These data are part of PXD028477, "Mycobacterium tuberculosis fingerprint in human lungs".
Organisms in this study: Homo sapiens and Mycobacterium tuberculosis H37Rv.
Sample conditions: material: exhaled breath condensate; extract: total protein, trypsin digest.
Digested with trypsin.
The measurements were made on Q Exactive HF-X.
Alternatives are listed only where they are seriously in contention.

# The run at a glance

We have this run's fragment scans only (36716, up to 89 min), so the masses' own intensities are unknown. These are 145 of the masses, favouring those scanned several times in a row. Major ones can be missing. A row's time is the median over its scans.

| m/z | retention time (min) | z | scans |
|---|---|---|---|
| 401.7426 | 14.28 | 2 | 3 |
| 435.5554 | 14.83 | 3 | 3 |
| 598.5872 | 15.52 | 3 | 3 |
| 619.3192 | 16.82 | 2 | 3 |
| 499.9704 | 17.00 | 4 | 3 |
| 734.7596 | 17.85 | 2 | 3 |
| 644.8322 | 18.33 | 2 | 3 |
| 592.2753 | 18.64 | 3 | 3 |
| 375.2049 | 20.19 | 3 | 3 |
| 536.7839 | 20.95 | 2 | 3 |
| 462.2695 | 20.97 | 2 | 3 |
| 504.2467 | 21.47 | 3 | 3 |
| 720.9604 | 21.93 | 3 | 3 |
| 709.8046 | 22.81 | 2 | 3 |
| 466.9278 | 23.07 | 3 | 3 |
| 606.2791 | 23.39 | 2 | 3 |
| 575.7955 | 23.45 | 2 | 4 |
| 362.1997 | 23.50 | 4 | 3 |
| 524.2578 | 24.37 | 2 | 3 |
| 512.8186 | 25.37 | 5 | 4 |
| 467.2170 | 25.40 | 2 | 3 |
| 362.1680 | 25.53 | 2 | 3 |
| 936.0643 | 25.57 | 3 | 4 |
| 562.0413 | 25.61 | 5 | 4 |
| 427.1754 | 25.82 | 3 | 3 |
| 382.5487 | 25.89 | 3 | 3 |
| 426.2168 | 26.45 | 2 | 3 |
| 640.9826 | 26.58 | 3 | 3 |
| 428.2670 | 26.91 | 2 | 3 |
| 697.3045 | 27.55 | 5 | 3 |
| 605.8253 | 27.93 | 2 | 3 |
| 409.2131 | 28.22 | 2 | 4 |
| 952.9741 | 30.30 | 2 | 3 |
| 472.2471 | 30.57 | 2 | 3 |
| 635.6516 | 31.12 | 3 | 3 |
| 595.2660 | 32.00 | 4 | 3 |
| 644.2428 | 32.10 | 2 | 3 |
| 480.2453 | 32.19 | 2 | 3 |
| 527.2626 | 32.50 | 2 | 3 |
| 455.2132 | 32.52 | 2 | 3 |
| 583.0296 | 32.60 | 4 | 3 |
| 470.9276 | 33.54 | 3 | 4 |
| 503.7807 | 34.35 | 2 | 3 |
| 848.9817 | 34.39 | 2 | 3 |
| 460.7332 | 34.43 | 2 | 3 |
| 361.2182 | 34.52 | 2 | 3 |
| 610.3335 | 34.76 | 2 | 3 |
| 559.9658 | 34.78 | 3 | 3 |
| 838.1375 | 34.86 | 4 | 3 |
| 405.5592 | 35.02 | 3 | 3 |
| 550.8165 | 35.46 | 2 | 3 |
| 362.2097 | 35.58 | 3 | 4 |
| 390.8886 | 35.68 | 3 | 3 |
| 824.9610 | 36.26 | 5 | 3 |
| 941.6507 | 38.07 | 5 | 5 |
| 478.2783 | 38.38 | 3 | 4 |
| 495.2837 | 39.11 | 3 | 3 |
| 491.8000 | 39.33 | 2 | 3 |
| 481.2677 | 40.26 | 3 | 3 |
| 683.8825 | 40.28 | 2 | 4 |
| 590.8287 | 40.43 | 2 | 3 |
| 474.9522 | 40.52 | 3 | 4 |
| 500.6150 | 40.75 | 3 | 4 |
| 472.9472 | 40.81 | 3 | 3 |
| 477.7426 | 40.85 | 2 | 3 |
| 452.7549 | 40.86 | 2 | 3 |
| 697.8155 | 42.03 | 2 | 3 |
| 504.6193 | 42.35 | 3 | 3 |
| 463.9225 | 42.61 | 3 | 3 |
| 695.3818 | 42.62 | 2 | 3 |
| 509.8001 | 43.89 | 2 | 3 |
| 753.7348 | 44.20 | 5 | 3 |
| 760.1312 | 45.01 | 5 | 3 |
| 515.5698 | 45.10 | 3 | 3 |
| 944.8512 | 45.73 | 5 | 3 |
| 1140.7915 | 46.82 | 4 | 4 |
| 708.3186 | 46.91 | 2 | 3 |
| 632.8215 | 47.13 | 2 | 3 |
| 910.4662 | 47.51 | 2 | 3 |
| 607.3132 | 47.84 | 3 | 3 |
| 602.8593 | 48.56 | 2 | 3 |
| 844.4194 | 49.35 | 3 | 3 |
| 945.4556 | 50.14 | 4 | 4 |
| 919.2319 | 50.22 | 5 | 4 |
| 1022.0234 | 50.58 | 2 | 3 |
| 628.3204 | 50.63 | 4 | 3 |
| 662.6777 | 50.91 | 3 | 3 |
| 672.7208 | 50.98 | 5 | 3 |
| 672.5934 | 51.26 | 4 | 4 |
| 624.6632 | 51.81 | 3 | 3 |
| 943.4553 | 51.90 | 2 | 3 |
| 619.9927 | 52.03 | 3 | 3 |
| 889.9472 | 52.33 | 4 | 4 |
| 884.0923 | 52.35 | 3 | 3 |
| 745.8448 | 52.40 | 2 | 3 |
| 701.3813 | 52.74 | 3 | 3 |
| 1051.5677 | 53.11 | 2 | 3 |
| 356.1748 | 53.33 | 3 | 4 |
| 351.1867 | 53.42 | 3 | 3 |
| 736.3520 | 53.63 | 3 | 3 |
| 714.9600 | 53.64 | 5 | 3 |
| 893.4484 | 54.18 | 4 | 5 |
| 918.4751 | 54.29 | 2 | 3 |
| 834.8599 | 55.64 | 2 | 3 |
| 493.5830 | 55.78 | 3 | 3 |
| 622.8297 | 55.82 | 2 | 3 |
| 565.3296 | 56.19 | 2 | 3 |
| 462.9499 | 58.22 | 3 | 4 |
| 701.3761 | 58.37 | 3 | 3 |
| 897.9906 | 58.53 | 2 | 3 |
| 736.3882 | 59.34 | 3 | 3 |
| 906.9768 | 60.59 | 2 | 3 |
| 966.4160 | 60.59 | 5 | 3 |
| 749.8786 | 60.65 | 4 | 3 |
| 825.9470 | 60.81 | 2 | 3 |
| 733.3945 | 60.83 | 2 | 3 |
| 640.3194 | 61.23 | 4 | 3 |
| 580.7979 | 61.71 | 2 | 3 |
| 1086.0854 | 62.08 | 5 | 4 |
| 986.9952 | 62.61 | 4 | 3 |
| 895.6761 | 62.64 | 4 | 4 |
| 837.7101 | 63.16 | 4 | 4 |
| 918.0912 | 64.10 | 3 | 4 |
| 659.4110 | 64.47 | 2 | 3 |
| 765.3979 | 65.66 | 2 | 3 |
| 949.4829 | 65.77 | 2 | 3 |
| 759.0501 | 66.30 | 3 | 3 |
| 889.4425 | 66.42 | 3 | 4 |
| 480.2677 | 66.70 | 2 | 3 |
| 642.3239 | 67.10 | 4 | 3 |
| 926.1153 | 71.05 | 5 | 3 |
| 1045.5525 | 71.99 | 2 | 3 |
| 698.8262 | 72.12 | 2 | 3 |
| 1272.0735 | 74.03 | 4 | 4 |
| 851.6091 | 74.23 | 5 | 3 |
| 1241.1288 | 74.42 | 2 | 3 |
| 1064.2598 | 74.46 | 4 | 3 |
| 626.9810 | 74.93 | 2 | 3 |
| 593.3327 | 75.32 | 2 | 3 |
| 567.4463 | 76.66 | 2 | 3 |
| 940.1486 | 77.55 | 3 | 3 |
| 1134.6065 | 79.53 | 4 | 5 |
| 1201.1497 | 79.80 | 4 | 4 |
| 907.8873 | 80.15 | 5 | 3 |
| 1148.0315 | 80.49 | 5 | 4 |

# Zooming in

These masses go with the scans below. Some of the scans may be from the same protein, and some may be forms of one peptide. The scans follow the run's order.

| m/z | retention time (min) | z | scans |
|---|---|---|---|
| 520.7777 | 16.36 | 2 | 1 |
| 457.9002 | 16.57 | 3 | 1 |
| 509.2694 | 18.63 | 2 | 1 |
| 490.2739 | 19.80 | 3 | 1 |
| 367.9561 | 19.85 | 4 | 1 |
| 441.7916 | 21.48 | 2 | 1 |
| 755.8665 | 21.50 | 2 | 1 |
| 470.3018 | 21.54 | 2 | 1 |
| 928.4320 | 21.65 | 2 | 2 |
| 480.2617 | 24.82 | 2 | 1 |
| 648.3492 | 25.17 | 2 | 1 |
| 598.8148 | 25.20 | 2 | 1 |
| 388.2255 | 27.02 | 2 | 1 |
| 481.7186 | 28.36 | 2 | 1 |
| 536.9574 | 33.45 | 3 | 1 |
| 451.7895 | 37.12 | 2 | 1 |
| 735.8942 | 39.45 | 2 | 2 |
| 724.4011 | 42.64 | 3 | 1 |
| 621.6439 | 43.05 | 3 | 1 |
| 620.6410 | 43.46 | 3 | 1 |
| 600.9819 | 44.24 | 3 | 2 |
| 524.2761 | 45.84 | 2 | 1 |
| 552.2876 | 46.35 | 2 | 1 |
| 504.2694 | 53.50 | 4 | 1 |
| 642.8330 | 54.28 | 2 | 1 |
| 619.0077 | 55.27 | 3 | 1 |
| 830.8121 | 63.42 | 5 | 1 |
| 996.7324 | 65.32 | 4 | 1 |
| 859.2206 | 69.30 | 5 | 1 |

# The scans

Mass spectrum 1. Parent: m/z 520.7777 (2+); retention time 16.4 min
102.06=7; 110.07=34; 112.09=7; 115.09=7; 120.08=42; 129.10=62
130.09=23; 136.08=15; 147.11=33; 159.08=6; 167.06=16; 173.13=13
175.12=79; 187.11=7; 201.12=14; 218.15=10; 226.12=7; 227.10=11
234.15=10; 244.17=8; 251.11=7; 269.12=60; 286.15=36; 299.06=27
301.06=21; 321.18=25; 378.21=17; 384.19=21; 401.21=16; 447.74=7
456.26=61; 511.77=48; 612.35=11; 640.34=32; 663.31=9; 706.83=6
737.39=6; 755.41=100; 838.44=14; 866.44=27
Fragment matches:
755.41,y7
175.12,y1
456.26,y8++
269.12,b2-NH3
511.77,precursor-H2O++
286.15,b2
640.34,b6
866.44,b8
384.19,y3-NH3
378.21,y7++
401.21,y3
838.44,a8
227.10,internal-PE
612.35,a6
102.06,a1
447.74,y8-NH3++
112.09,Imm-R-NH3
737.39,b7
Matches:
- ERPSGIPER, probability 0.98
From: Immunoglobulin lambda variable 3-25 (IGLV3-25, P01717) (or a close relative)

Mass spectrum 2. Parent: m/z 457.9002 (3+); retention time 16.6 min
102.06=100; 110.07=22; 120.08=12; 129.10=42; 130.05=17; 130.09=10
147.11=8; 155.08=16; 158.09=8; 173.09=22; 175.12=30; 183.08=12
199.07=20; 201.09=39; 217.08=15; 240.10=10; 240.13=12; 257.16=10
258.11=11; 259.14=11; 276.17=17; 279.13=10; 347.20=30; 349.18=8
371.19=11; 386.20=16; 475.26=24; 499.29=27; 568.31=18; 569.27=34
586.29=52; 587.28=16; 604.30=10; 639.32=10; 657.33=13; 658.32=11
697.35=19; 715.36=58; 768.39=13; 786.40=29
Fragment matches:
102.06,Imm-E
715.36,b6
586.29,y5
201.09,internal-EA
569.27,y5-NH3
347.20,y3
175.12,y1
786.40,b7
499.29,b4
475.26,y4
173.09,internal-AT
199.07,internal-SE-H2O
697.35,b6-H2O
568.31,b5-H2O
276.17,y2
155.08,internal-AE(-18.01)-CO
386.20,b3
217.08,internal-SE
768.39,b7-H2O
657.33,y6
183.08,internal-AE(-18.01)
240.13,b2-NH3
120.08,b2-H2O++
258.11,internal-QE
259.14,y2-NH3
371.19,internal-QEL
639.32,y6-H2O
257.16,b2
240.10,internal-E(-18.01)Q
158.09,y1-NH3
349.18,b6-H2O++
Matches:
- KQELSEAE(-18.01)QATR, probability 0.85
- something unlisted, probability 0.15
From: Complement C3 (C3, P01024)

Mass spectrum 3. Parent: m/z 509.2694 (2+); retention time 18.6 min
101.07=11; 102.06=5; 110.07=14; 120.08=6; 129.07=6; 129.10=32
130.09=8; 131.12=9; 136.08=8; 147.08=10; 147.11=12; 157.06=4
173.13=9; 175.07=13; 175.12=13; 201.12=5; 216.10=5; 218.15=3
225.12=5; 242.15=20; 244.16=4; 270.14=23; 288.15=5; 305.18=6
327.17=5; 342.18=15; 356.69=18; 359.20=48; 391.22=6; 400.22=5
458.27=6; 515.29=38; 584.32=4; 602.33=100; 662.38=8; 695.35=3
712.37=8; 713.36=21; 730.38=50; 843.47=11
Fragment matches:
602.33,y6
730.38,y7
359.20,y3
515.29,y5
270.14,b3-H2O
713.36,y7-NH3
242.15,internal-LQ
356.69,y7-H2O++
342.18,y3-NH3
175.12,y1
175.07,b2
101.07,Imm-Q
843.47,y8
147.08,a2
173.13,internal-SL-CO
712.37,y7-H2O
458.27,y4
216.10,internal-QS
201.12,internal-SL
288.15,b3
157.06,b2-H2O
584.32,y6-H2O
Matches:
- SSLQSGVPSR, probability 0.99
From: Immunoglobulin kappa variable 1D-12 (IGKV1D-12, P01611) (or a close relative)

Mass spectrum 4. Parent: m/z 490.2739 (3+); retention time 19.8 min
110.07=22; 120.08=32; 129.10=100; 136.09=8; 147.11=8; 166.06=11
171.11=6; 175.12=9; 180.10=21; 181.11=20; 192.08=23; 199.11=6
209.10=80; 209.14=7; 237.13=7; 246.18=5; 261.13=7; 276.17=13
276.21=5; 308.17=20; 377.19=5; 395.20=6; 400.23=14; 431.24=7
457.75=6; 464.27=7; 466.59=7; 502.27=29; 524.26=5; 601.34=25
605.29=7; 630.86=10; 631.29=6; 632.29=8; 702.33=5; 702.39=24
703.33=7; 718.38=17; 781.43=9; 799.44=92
Fragment matches:
799.44,y7
209.10,b2
120.08,Imm-F
502.27,y4
601.34,y5
702.39,y6
110.07,Imm-H
308.17,b3
181.11,a2
400.23,y7++
276.17,internal-FK
630.86,y11++
781.43,y7-H2O
175.12,y1
466.59,y12+++
237.13,internal-HV
464.27,y8++
431.24,y3
209.14,internal-HV-CO
199.11,internal-PT
395.20,b4
171.11,internal-VA
377.19,b4-H2O
524.26,b5-H2O
Matches:
- AHVSFKPTVAQQR, probability 0.99
From: Inter-alpha-trypsin inhibitor heavy chain H2 (ITIH2, P19823)

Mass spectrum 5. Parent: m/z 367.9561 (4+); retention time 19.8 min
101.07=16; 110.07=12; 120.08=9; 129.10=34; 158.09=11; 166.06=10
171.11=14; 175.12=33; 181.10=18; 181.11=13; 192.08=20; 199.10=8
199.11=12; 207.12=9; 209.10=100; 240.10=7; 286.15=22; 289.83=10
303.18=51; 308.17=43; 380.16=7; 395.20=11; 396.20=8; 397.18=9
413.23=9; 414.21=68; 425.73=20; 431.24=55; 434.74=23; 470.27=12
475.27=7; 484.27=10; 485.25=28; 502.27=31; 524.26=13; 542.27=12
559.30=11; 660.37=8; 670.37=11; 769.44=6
The same neutral mass as scan 4, in a different charge state and at about the same time. The peaks in common include scan 4's b2, b3, b4, y1, y3 and y4.
Fragment matches:
209.10,b2
414.21,y3-NH3
431.24,y3
303.18,y2
308.17,b3
175.12,y1
502.27,y4
485.25,y4-NH3
434.74,b8++
286.15,y2-NH3
425.73,b8-H2O++
181.10,internal-PT-H2O
101.07,Imm-Q
171.11,internal-VA
524.26,b5-H2O
181.11,a2
110.07,Imm-H
199.11,internal-PT
542.27,b5
158.09,y1-NH3
670.37,b6
395.20,b4
484.27,b9++
413.23,y3-H2O
120.08,Imm-F
475.27,b9-H2O++
Matches:
- AHVSFKPTVAQQR, probability 0.99
From: Inter-alpha-trypsin inhibitor heavy chain H2 (ITIH2, P19823)

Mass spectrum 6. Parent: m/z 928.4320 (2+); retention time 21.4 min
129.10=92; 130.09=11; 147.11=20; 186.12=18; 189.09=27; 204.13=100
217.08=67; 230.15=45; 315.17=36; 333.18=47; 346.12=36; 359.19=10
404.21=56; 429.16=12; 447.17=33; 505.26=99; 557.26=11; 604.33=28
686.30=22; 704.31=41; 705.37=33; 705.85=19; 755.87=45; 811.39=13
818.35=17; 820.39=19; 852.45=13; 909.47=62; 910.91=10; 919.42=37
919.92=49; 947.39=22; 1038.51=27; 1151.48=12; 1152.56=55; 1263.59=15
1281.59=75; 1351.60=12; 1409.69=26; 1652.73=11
Fragment matches:
204.13,y2
505.26,y5
129.10,y1-H2O
1281.59,y12
217.08,b2
909.47,y9
404.21,y4
1152.56,y11
919.92,precursor-NH3++
333.18,y3
230.15,internal-TK
755.87,y14++
704.31,b6
919.42,precursor-H2O++
346.12,b3
315.17,y3-H2O
447.17,b4
705.37,y7
604.33,y6
1038.51,y10
189.09,a2
1409.69,y13
686.30,b6-H2O
947.39,b8
147.11,y1
820.39,y15++
186.12,y2-H2O
818.35,b7
1263.59,y12-H2O
852.45,y8
811.39,y15-H2O++
1151.48,b10
429.16,b4-H2O
1351.60,b12
130.09,y1-NH3
1652.73,b15
557.26,b5-H2O
359.19,internal-ETK
Matches:
- SEETKENEGFTVTAEGK, probability 0.99
From: Complement C3 (C3, P01024)

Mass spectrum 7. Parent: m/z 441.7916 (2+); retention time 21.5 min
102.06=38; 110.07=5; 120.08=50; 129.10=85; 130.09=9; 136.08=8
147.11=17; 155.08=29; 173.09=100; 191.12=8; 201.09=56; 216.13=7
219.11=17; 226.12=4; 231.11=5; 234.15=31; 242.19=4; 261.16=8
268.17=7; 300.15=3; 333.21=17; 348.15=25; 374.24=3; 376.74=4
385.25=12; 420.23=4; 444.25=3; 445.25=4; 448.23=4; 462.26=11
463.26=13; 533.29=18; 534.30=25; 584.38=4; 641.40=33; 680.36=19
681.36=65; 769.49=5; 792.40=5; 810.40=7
Fragment matches:
129.10,y1-H2O
641.40,y6
147.11,y1
385.25,y7++
130.09,y1-NH3
261.16,y2
769.49,y7
584.38,y5
242.19,b2
376.74,y7-NH3++
374.24,y3
Matches:
- LKGPLLNK, probability 0.90
From: Complement C3 (C3, P01024)

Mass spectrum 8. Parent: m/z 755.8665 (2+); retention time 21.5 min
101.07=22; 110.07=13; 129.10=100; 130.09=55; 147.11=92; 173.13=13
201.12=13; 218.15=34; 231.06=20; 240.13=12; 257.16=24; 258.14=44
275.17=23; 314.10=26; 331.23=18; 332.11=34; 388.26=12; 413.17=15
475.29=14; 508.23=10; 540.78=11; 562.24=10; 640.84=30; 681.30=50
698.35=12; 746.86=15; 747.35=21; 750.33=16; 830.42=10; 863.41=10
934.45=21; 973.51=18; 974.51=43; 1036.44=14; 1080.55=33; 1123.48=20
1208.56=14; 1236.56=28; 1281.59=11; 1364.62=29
Fragment matches:
129.10,y1-H2O
147.11,y1
130.09,y1-NH3
258.14,y2-NH3
1364.62,b11
1236.56,b10
257.16,y2-H2O
275.17,y2
101.07,Imm-Q
747.35,precursor-NH3++
1123.48,b9
746.86,precursor-H2O++
1208.56,a10
388.26,y3
562.24,b9++
Matches:
- EESNVM(+15.99)RNFLQK, probability 0.20
- TKENEGFTVTAEGK, probability 0.20
- something unlisted, probability 0.60
Another sequence also explains some of the peaks.

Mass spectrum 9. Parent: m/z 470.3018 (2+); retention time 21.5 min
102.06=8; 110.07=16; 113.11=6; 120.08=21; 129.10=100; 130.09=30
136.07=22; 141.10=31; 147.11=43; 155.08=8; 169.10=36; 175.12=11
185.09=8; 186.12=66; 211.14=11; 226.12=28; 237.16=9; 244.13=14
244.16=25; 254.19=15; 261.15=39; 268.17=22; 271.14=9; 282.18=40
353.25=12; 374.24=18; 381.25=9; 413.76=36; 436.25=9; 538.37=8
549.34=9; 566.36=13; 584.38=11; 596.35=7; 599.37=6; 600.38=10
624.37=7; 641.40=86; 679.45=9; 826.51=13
Relative to scan 7, the neutral mass is about 57.02 Da heavier. The peaks in common include that scan's y1, y2, y3, y5 and y6. Shifted by that mass, divided by the ion's charge: scan 7's y7 to 826.51, y7++ to 413.76.
Fragment matches:
129.10,y1-H2O
641.40,y6
147.11,y1
282.18,b2-NH3
261.15,y2
413.76,y7++
130.09,y1-NH3
244.16,y4++
268.17,internal-GPL
374.24,y3
244.13,y2-NH3
826.51,y7
566.36,b5
584.38,y5
211.14,internal-PL
436.25,b4-NH3
679.45,b6
549.34,b5-NH3
381.25,internal-GPLL
155.08,internal-GP
538.37,a5
624.37,y6-NH3
Matches:
- LK(+57.02)GPLLNK, probability 0.90
From: Complement C3 (C3, P01024)

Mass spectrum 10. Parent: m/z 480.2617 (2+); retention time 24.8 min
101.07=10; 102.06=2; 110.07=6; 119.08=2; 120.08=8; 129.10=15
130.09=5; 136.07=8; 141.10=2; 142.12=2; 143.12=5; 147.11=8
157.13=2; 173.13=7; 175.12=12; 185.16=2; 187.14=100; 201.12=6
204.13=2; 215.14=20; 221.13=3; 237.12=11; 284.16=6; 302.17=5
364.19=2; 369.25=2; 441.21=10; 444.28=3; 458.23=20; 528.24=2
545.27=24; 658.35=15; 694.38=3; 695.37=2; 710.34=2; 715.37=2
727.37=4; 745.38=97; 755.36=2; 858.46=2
Fragment matches:
187.14,a2
745.38,y7
545.27,y5
215.14,b2
458.23,y4
658.35,y6
175.12,y1
441.21,y4-NH3
173.13,internal-LS-CO
284.16,b3-H2O
201.12,internal-LS
302.17,b3
727.37,y7-H2O
364.19,y7-H2O++
102.06,Imm-E
528.24,y5-NH3
858.46,y8
Matches:
- TLSLSPGER, probability 0.99
From: Immunoglobulin kappa variable 3D-11 (IGKV3D-11, A0A0A0MRZ8) (or a close relative)

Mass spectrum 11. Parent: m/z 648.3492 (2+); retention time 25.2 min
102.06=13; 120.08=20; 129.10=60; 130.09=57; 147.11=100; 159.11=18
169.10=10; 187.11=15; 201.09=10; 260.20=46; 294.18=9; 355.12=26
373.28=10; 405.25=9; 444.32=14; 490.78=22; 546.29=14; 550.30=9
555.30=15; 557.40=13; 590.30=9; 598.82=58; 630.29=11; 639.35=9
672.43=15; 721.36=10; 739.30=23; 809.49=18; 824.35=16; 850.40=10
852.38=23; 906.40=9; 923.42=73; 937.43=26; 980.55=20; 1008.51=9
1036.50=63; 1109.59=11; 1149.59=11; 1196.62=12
Fragment matches:
147.11,y1
923.42,b9
1036.50,b10
129.10,y1-H2O
598.82,y11++
130.09,y1-NH3
260.20,y2
739.30,b7
852.38,b8
490.78,y9++
980.55,y9
159.11,a2
809.49,y7
187.11,b2
555.30,y10++
672.43,y6
546.29,y10-H2O++
444.32,y4
557.40,y5
102.06,Imm-E
1196.62,y11
1109.59,y10
1149.59,b11
169.10,b2-H2O
373.28,y3
1008.51,a10
906.40,b9-NH3
639.35,precursor-H2O++
590.30,y11-NH3++
405.25,y7++
Matches:
- VSEGNHDIALIK, probability 0.99
From: Plasma kallikrein (KLKB1, P03952)

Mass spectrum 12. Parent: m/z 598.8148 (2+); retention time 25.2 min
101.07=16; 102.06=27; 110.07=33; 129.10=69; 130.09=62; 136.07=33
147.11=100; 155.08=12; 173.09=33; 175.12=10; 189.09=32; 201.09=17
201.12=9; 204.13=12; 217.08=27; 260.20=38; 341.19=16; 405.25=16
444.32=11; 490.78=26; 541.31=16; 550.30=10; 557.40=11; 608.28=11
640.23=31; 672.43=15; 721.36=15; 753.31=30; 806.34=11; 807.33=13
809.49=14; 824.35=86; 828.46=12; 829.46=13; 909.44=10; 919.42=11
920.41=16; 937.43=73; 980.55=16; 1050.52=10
Relative to scan 11, the neutral mass is about 99.07 Da lighter. Shared peaks include scan 11's y2, y4, y5, y6, y7, y7++, y9 and y9++. Shifted by that mass: that scan's b7 to 640.23 (b6 here), b8 to 753.31 (b7 here), b9 to 824.35 (b8 here), b10 to 937.43 (b9 here), b11 to 1050.52 (b10 here).
Fragment matches:
147.11,y1
824.35,b8
937.43,b9
129.10,y1-H2O
130.09,y1-NH3
260.20,y2
110.07,Imm-H
189.09,a2
640.23,b6
753.31,b7
217.08,b2
102.06,Imm-E
490.78,y9++
405.25,y7++
920.41,b9-NH3
980.55,y9
672.43,y6
809.49,y7
807.33,b8-NH3
444.32,y4
557.40,y5
806.34,b8-H2O
919.42,b9-H2O
1050.52,b10
909.44,a9
Matches:
- SEGNHDIALIK, probability 0.99
From: Plasma kallikrein (KLKB1, P03952)

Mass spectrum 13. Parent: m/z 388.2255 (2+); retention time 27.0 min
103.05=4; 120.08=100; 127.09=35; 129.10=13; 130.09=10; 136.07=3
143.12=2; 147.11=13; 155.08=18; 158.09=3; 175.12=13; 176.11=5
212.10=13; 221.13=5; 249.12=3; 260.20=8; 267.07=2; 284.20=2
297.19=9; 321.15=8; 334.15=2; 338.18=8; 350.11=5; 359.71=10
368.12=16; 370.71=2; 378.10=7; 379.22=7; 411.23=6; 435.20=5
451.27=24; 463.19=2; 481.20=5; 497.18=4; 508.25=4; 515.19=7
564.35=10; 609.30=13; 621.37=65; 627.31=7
Fragment matches:
621.37,y5
127.09,a2
451.27,y3
155.08,b2
175.12,y1
212.10,b3
359.71,y6++
564.35,y4
338.18,y2
321.15,y2-NH3
379.22,precursor-H2O++
158.09,y1-NH3
136.07,Imm-Y
284.20,internal-GLI
Matches:
- GPGLIYR, probability 0.99
From: Alpha-2-HS-glycoprotein (AHSG, P02765)

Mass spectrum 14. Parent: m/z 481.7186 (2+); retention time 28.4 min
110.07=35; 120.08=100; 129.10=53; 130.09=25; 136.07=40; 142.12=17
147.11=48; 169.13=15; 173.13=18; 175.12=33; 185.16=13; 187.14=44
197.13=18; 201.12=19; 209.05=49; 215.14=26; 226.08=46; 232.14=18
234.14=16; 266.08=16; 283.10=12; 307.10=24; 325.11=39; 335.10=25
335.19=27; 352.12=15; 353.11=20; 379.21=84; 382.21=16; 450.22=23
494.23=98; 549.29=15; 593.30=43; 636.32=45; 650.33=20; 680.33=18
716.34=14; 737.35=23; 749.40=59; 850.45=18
Fragment matches: nothing assigned
Matches: unknown

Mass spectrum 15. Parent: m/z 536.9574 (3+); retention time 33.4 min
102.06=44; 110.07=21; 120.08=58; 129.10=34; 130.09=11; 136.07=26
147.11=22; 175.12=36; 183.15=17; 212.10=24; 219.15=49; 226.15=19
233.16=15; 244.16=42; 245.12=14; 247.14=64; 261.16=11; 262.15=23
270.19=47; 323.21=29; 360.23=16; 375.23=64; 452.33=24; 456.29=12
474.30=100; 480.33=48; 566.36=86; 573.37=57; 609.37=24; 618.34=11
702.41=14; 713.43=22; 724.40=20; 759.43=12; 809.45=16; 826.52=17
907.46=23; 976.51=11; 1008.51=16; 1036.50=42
Fragment matches:
474.30,y4
375.23,y3
573.37,y5
480.33,b4
270.19,b2
102.06,Imm-E
1036.50,b10
175.12,y1
452.33,a4
609.37,b5
262.15,y2
907.46,b9
724.40,b6
1008.51,a10
245.12,y2-NH3
702.41,y6
456.29,y4-H2O
759.43,y7
Matches:
- RIPIEDGS(-18.01)GEVVLSR, probability 0.85
- something unlisted, probability 0.15
From: Complement C3 (C3, P01024)

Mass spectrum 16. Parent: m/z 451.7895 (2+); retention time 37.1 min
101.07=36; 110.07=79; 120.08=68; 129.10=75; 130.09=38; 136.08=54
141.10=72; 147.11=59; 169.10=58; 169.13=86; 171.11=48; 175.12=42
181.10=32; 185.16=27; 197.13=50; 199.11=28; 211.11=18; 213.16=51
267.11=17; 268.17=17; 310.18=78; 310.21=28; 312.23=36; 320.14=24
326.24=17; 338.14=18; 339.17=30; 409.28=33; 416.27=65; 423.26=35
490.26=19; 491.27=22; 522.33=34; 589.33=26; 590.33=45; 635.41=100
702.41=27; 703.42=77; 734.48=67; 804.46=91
Fragment matches:
635.41,y5
310.18,y2
129.10,y1-H2O
141.10,a2
734.48,y6
416.27,y7++
147.11,y1
169.10,b2
136.08,Imm-Y
130.09,y1-NH3
312.23,internal-VLV
423.26,y3
522.33,y4
409.28,internal-PVLV
310.21,internal-PVL
268.17,b3
326.24,internal-LVI
Matches:
- APVLVIYK, probability 0.99
From: Immunoglobulin lambda variable 3-25 (IGLV3-25, P01717) (or a close relative)

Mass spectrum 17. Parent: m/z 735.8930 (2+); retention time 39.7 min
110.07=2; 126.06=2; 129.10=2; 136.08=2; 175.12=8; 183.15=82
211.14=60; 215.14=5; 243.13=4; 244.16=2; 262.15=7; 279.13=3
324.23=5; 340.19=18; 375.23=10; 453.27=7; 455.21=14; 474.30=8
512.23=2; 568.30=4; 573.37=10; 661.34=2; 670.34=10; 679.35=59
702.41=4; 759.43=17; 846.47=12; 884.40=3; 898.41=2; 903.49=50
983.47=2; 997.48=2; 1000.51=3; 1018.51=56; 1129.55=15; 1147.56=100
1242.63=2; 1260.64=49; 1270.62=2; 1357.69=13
Compared with scan 15, this peptide measures about 138.08 Da lighter. Shared peaks include scan 15's y1, y2, y3, y4, y5, y6 and y7. Moved by the same mass: that scan's b10 to 898.41 (b9 here).
Fragment matches:
1147.56,y11
183.15,a2
211.14,b2
679.35,y13++
1018.51,y10
903.49,y9
1260.64,y12
340.19,internal-PIE
759.43,y7
1129.55,y11-H2O
455.21,internal-PIED
1357.69,y13
846.47,y8
375.23,y3
670.34,y13-H2O++
573.37,y5
474.30,y4
175.12,y1
262.15,y2
453.27,b4
324.23,b3
215.14,internal-IE-CO
568.30,b5
243.13,internal-IE
702.41,y6
1000.51,y10-H2O
512.23,internal-PIEDG
1242.63,y12-H2O
997.48,b10
898.41,b9
Matches:
- IPIEDGSGEVVLSR, probability 0.99
From: Complement C3 (C3, P01024)

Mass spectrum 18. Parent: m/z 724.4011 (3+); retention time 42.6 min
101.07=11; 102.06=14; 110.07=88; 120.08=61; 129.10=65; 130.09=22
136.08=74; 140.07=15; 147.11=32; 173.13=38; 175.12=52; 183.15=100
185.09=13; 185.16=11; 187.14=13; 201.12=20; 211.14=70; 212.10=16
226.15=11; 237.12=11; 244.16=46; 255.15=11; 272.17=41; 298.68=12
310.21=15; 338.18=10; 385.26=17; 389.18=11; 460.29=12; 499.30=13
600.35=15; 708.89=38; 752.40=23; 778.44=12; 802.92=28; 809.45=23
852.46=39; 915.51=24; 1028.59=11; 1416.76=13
Fragment matches:
183.15,internal-IP-CO
110.07,Imm-H
136.08,Imm-Y
211.14,internal-IP
129.10,y1-H2O
120.08,Imm-F
244.16,y2
852.46,y14++
708.89,y11++
173.13,internal-VT-CO
147.11,y1
802.92,y13++
915.51,y7
752.40,y12++
130.09,y1-NH3
201.12,internal-VT
310.21,internal-PIV
185.09,internal-SP
1416.76,y11
778.44,y6
226.15,y2-H2O
389.18,internal-PYQ
1028.59,y8
101.07,Imm-Q
Matches:
- SGIPIVTSPYQIHFTK(+57.02)TPK, probability 0.70
- something unlisted, probability 0.30
From: Complement C3 (C3, P01024), if the peptide is right

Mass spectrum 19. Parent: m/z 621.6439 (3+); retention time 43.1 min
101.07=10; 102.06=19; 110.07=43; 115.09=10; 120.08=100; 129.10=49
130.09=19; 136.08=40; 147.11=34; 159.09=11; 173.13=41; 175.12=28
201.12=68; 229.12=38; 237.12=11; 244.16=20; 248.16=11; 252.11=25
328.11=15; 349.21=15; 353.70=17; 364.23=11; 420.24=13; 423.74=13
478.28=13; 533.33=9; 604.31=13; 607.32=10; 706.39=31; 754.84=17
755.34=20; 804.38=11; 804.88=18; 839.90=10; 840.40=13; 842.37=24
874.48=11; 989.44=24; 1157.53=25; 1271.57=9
Fragment matches:
120.08,Imm-F
201.12,a2
129.10,y1-H2O
110.07,Imm-H
229.12,b2
147.11,y1
706.39,b6
1157.53,y10
252.11,internal-HN
842.37,y7
989.44,y8
102.06,Imm-E
130.09,y1-NH3
353.70,b6++
349.21,y3
420.24,y4
478.28,internal-LLHN
364.23,internal-LLH
874.48,b8
248.16,y2
533.33,y5
1271.57,y11
Matches:
- VELLHNPAFC(+119.00)SLATTK, probability 0.85
- something unlisted, probability 0.15
From: Complement C3 (C3, P01024)

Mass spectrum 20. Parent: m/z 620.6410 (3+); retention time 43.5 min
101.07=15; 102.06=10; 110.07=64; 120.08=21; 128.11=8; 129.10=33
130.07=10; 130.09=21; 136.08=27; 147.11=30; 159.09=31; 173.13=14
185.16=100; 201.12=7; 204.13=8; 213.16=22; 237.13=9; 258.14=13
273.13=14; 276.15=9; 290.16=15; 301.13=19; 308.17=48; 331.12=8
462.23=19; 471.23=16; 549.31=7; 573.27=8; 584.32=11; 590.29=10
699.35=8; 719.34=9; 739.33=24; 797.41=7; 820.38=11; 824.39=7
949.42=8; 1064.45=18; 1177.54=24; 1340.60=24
Fragment matches:
185.16,a2
110.07,Imm-H
308.17,internal-AVH
129.10,y1-H2O
159.09,Imm-W
147.11,y1
136.08,Imm-Y
1340.60,y10
739.33,y11++
1177.54,y9
213.16,b2
130.09,y1-NH3
462.23,y3
301.13,internal-HY
1064.45,y8
471.23,internal-AVHY
101.07,Imm-Q
273.13,internal-HY-CO
258.14,y2-H2O
820.38,y6
102.06,Imm-E
590.29,y4
237.13,internal-VH
719.34,y5
276.15,y2
573.27,y4-NH3
949.42,y7
824.39,y13++
Matches:
- VIAVHYLDETEQWEK, probability 0.99
From: Complement C3 (C3, P01024)

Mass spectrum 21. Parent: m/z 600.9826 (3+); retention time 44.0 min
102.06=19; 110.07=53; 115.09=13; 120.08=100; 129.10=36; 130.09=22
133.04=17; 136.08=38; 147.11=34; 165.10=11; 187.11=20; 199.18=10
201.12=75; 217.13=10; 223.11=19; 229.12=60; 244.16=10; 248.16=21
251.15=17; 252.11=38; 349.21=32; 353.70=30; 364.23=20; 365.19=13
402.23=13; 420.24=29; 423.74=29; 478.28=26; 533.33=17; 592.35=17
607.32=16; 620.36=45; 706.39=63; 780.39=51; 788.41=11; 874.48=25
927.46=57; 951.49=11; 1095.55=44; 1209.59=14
Compared with scan 19, the neutral mass is about 61.98 Da lighter. Recurring here: that scan's b6, b6++, b8, y1, y2, y3, y4 and y5. Shifted by that mass: scan 19's y7 to 780.39, y8 to 927.46, y10 to 1095.55, y11 to 1209.59.
Fragment matches:
120.08,Imm-F
201.12,a2
706.39,b6
229.12,b2
927.46,y8
110.07,Imm-H
780.39,y7
620.36,y6
1095.55,y10
252.11,internal-HN
129.10,y1-H2O
147.11,y1
349.21,y3
353.70,b6++
420.24,y4
478.28,internal-LLHN
874.48,b8
130.09,y1-NH3
248.16,y2
364.23,internal-LLH
102.06,Imm-E
533.33,y5
133.04,Imm-C(cam)
592.35,b5
251.15,internal-LH
1209.59,y11
402.23,y4-H2O
365.19,internal-LHN
Matches:
- VELLHNPAFC(+57.02)SLATTK, probability 0.99
From: Complement C3 (C3, P01024)

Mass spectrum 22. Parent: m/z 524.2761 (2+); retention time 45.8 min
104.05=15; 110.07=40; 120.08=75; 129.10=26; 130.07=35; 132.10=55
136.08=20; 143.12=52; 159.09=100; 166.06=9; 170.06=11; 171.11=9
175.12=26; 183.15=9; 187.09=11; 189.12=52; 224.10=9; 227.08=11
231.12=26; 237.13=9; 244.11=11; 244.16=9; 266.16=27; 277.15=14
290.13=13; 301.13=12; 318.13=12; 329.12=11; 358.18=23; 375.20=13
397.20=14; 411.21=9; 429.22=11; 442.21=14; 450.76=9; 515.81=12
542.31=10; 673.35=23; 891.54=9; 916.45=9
Fragment matches:
159.09,Imm-W
132.10,y1
189.12,y2
110.07,Imm-H
266.16,b2
673.35,b5
136.08,Imm-Y
104.05,Imm-M
277.15,internal-YL
290.13,internal-MW-CO
375.20,y3
301.13,internal-HY
318.13,internal-MW
429.22,b3
244.11,internal-WG
542.31,b4
411.21,b3-H2O
171.11,y2-H2O
916.45,b7
Matches:
- KHYLMWGL, probability 0.99
From: Complement C3 (C3, P01024)

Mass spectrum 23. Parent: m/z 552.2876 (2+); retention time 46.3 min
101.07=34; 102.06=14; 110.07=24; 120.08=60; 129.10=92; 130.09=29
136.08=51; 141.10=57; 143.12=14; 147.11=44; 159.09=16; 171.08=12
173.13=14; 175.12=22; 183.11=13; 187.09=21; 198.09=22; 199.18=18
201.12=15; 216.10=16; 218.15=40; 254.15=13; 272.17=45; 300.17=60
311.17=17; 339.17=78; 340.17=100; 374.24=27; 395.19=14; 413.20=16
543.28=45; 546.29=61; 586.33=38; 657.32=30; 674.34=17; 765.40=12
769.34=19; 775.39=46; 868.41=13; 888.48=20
Fragment matches:
129.10,y1-H2O
546.29,y6
775.39,y8
543.28,precursor-H2O++
147.11,y1
218.15,y2
101.07,a1
657.32,y7-NH3
130.09,y1-NH3
374.24,y4
198.09,b2-H2O
888.48,y9
769.34,b8-H2O
674.34,y7
311.17,b3-H2O
216.10,b2
413.20,b4-NH3
201.12,y2-NH3
868.41,b9-H2O
Matches:
- QSLTQGDGVAK, probability 0.99
From: Complement C3 (C3, P01024)

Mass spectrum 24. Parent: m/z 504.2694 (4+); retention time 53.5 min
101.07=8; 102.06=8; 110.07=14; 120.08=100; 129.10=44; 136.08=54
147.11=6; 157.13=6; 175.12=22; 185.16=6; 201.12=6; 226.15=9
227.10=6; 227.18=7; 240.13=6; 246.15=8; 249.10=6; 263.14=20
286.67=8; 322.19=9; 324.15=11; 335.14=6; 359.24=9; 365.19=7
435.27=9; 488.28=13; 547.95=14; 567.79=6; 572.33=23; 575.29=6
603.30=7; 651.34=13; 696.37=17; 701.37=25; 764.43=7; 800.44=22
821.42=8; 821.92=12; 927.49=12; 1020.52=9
Fragment matches:
120.08,Imm-F
136.08,Imm-Y
701.37,y5
572.33,y4
175.12,y1
800.44,y6
263.14,internal-YV
696.37,b6
110.07,Imm-H
547.95,y14+++
821.92,y14++ 13C
324.15,internal-PPE
226.15,internal-PK
322.19,y2
435.27,y3
1020.52,y8
102.06,Imm-E
821.42,y14++
286.67,y4++
603.30,y10++
227.10,internal-PE
567.79,y9++
335.14,internal-NGY
Matches:
- FPKPPEIANGYVEHLFR, probability 0.99
From: Haptoglobin-related protein (HPR, P00739)

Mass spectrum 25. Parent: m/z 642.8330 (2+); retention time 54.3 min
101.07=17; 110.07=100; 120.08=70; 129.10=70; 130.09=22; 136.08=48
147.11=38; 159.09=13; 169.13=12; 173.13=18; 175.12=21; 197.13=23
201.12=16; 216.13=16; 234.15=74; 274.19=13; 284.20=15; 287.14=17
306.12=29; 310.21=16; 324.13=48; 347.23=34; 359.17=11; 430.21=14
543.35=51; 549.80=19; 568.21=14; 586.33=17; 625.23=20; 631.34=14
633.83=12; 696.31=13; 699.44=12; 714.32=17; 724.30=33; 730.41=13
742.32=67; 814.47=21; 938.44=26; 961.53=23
Fragment matches:
110.07,Imm-H
234.15,y2
120.08,Imm-F
129.10,y1-H2O
742.32,b7
543.35,y5
324.13,b3
147.11,y1
347.23,y3
724.30,b7-H2O
306.12,b3-H2O
938.44,b9
961.53,y9
197.13,internal-VP
130.09,y1-NH3
814.47,y8
625.23,b6-H2O
549.80,y10++
173.13,internal-IS-CO
714.32,a7
201.12,internal-IS
216.13,y2-H2O
310.21,internal-PVI
568.21,b5-H2O
699.44,y7
633.83,precursor-H2O++
169.13,internal-VP-CO
Matches:
- EGHFDGVPVISK, probability 0.99
From: Inter-alpha-trypsin inhibitor heavy chain H2 (ITIH2, P19823)

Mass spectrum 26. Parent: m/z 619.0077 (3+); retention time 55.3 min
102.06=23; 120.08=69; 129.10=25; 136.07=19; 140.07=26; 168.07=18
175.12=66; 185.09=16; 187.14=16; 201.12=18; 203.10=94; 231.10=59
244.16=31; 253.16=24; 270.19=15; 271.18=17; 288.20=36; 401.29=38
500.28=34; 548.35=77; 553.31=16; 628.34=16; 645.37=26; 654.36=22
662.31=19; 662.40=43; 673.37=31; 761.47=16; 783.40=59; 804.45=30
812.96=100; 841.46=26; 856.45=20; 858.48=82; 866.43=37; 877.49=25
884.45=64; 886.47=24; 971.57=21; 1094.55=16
Fragment matches:
812.96,y14++
203.10,a2
858.48,y7
548.35,y4
120.08,Imm-F
175.12,y1
884.45,b8
783.40,b7
231.10,b2
662.40,y5
401.29,y3
866.43,b8-H2O
288.20,y2
500.28,b4
804.45,y14-NH3++
645.37,y5-NH3
841.46,y7-NH3
877.49,y15++
102.06,Imm-E
654.36,b6
971.57,y8
856.45,a8
271.18,y2-NH3
761.47,y6
1094.55,b10
270.19,y2-H2O
Matches:
- TELRPGETLN(-17.03)VNFLLR, probability 0.75
- something unlisted, probability 0.25
From: Complement C3 (C3, P01024), if the peptide is right

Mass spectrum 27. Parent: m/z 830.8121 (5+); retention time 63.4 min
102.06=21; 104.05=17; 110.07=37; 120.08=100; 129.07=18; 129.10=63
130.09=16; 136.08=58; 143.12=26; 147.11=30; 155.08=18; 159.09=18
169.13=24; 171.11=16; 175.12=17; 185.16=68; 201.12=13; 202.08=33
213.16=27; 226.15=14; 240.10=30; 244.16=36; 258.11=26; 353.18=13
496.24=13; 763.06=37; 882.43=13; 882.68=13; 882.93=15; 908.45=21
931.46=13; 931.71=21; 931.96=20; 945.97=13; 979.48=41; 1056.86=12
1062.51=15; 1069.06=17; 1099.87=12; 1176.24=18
Fragment matches:
120.08,Imm-F
185.16,a2
979.48,y9
110.07,Imm-H
213.16,b2
102.06,Imm-E
908.45,y8
175.12,y1
104.05,Imm-M
Matches:
- VLSNVESGFSLKPCALSEIGCHM(+15.99)NIFQHLAFSDVDVAR, probability 0.35
- VLSNVESGFSLKP(+15.99)CALSEIGCHMNIFQHLAFSDVDVAR, probability 0.10
- VLSNVESGFSLKPCALSEIGCH(+15.99)MNIFQHLAFSDVDVAR, probability 0.05
- something unlisted, probability 0.50
The doubt is over which residue is modified.
From: Plasma kallikrein (KLKB1, P03952), if the peptide is right

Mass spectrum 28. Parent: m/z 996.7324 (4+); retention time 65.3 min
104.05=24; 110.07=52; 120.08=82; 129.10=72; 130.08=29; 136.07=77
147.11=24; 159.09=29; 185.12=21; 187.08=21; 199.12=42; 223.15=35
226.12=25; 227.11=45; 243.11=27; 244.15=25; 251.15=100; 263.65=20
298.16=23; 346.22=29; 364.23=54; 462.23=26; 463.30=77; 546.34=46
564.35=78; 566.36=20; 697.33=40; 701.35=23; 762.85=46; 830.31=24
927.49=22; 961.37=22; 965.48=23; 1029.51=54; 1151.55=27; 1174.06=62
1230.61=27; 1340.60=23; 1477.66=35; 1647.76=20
Fragment matches:
251.15,b2
564.35,b5
136.07,Imm-Y
463.30,b4
1174.06,y20++
1029.51,y17++
364.23,b3
110.07,Imm-H
762.85,b14++
546.34,b5-H2O
697.33,b13++
1477.66,y11
223.15,a2
159.09,Imm-W
346.22,b3-H2O
1151.55,b11
1230.61,y21++
462.23,y3
104.05,Imm-M
1340.60,y10
965.48,b9
1647.76,y13
Matches:
- HLIVTPSGC(+57.02)GEQNMIGMTPTVIAVHYLDETEQWEK, probability 0.90
From: Complement C3 (C3, P01024)

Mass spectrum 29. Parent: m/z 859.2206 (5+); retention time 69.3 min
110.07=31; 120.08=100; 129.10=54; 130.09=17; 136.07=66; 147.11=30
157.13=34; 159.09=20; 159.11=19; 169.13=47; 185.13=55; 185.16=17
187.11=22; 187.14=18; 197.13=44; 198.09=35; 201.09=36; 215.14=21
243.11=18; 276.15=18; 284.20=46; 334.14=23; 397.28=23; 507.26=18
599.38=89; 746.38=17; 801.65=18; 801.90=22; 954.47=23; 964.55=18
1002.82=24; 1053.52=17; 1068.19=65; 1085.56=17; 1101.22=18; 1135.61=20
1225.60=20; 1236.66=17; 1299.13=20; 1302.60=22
Fragment matches:
120.08,Imm-F
599.38,y5
136.07,Imm-Y
1068.19,y26+++
129.10,y1-H2O
169.13,internal-VP-CO
197.13,internal-VP
201.09,internal-AE
198.09,b3-H2O
110.07,Imm-H
147.11,y1
1002.82,y24+++
334.14,internal-M(+15.99)SV
954.47,y16++
187.11,internal-SV
1299.13,y21++
159.09,Imm-W
1225.60,y20++
159.11,internal-SV-CO
276.15,y2
1101.22,y27+++
507.26,internal-PVFY
130.09,y1-NH3
1085.56,y9
Matches:
- GSAEAELM(+15.99)SVVPVFYVFHYLETGNHWNIFHSDPLIEK, probability 0.90
From: Complement C5 (C5, P01031)

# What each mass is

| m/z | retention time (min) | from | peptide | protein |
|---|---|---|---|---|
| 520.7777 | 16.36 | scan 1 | ERPSGIPER | IGLV3-25 (or a close relative) |
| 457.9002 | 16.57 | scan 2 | KQELSEAE(-18.01)QATR | C3 |
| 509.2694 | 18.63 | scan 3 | SSLQSGVPSR | IGKV1D-12 (or a close relative) |
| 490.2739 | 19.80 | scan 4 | AHVSFKPTVAQQR | ITIH2 |
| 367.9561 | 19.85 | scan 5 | AHVSFKPTVAQQR | ITIH2 |
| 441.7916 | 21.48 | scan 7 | LKGPLLNK | C3 |
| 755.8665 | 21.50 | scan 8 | EESNVM(+15.99)RNFLQK (only a guess) | - |
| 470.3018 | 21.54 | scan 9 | LK(+57.02)GPLLNK | C3 |
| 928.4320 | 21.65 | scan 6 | SEETKENEGFTVTAEGK | C3 |
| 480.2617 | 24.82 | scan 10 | TLSLSPGER | IGKV3D-11 (or a close relative) |
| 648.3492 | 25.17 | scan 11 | VSEGNHDIALIK | KLKB1 |
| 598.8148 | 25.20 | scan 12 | SEGNHDIALIK | KLKB1 |
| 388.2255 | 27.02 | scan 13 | GPGLIYR | AHSG |
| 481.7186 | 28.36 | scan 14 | unknown | - |
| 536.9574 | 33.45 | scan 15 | RIPIEDGS(-18.01)GEVVLSR | C3 |
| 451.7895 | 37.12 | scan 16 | APVLVIYK | IGLV3-25 (or a close relative) |
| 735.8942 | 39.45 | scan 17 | IPIEDGSGEVVLSR | C3 |
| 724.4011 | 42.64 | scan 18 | SGIPIVTSPYQIHFTK(+57.02)TPK (uncertain) | C3, if the peptide is right |
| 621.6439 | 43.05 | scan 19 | VELLHNPAFC(+119.00)SLATTK | C3 |
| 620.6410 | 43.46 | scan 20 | VIAVHYLDETEQWEK | C3 |
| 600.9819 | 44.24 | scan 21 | VELLHNPAFC(+57.02)SLATTK | C3 |
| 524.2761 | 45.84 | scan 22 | KHYLMWGL | C3 |
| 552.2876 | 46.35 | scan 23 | QSLTQGDGVAK | C3 |
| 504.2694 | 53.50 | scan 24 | FPKPPEIANGYVEHLFR | HPR |
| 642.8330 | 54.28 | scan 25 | EGHFDGVPVISK | ITIH2 |
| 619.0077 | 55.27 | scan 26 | TELRPGETLN(-17.03)VNFLLR (uncertain) | C3, if the peptide is right |
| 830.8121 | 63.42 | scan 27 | VLSNVESGFSLKPCALSEIGCHM(+15.99)NIFQHLAFSDVDVAR (only a guess) | KLKB1, if the peptide is right |
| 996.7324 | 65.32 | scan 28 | HLIVTPSGC(+57.02)GEQNMIGMTPTVIAVHYLDETEQWEK | C3 |
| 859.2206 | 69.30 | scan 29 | GSAEAELM(+15.99)SVVPVFYVFHYLETGNHWNIFHSDPLIEK | C5 |

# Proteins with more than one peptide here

- Scans 1 and 16: 2 peptides of Immunoglobulin lambda variable 3-25 (IGLV3-25, P01717). These scans cover residues 61-68 and 71-79 of its 112 residues. Each could also come from a close relative.
- Scans 2, 6, 7, 9, 15, 17, 19, 20, 21, 22, 23 and 28: 10 peptides of Complement C3 (C3, P01024). These scans cover residues 290-304, 398-408, 428-439, 864-879, 1002-1036, 1202-1209, 1321-1337 and 1600-1607 of its 1663 residues. Scans 18 and 26 may belong here too.
- Scans 4, 5 and 25: 2 peptides of Inter-alpha-trypsin inhibitor heavy chain H2 (ITIH2, P19823). These scans cover residues 231-242 and 247-259 of its 946 residues.
- Scans 11 and 12: 2 peptides of Plasma kallikrein (KLKB1, P03952). These scans cover residues 477-488 of its 638 residues. Scan 27 may belong here too.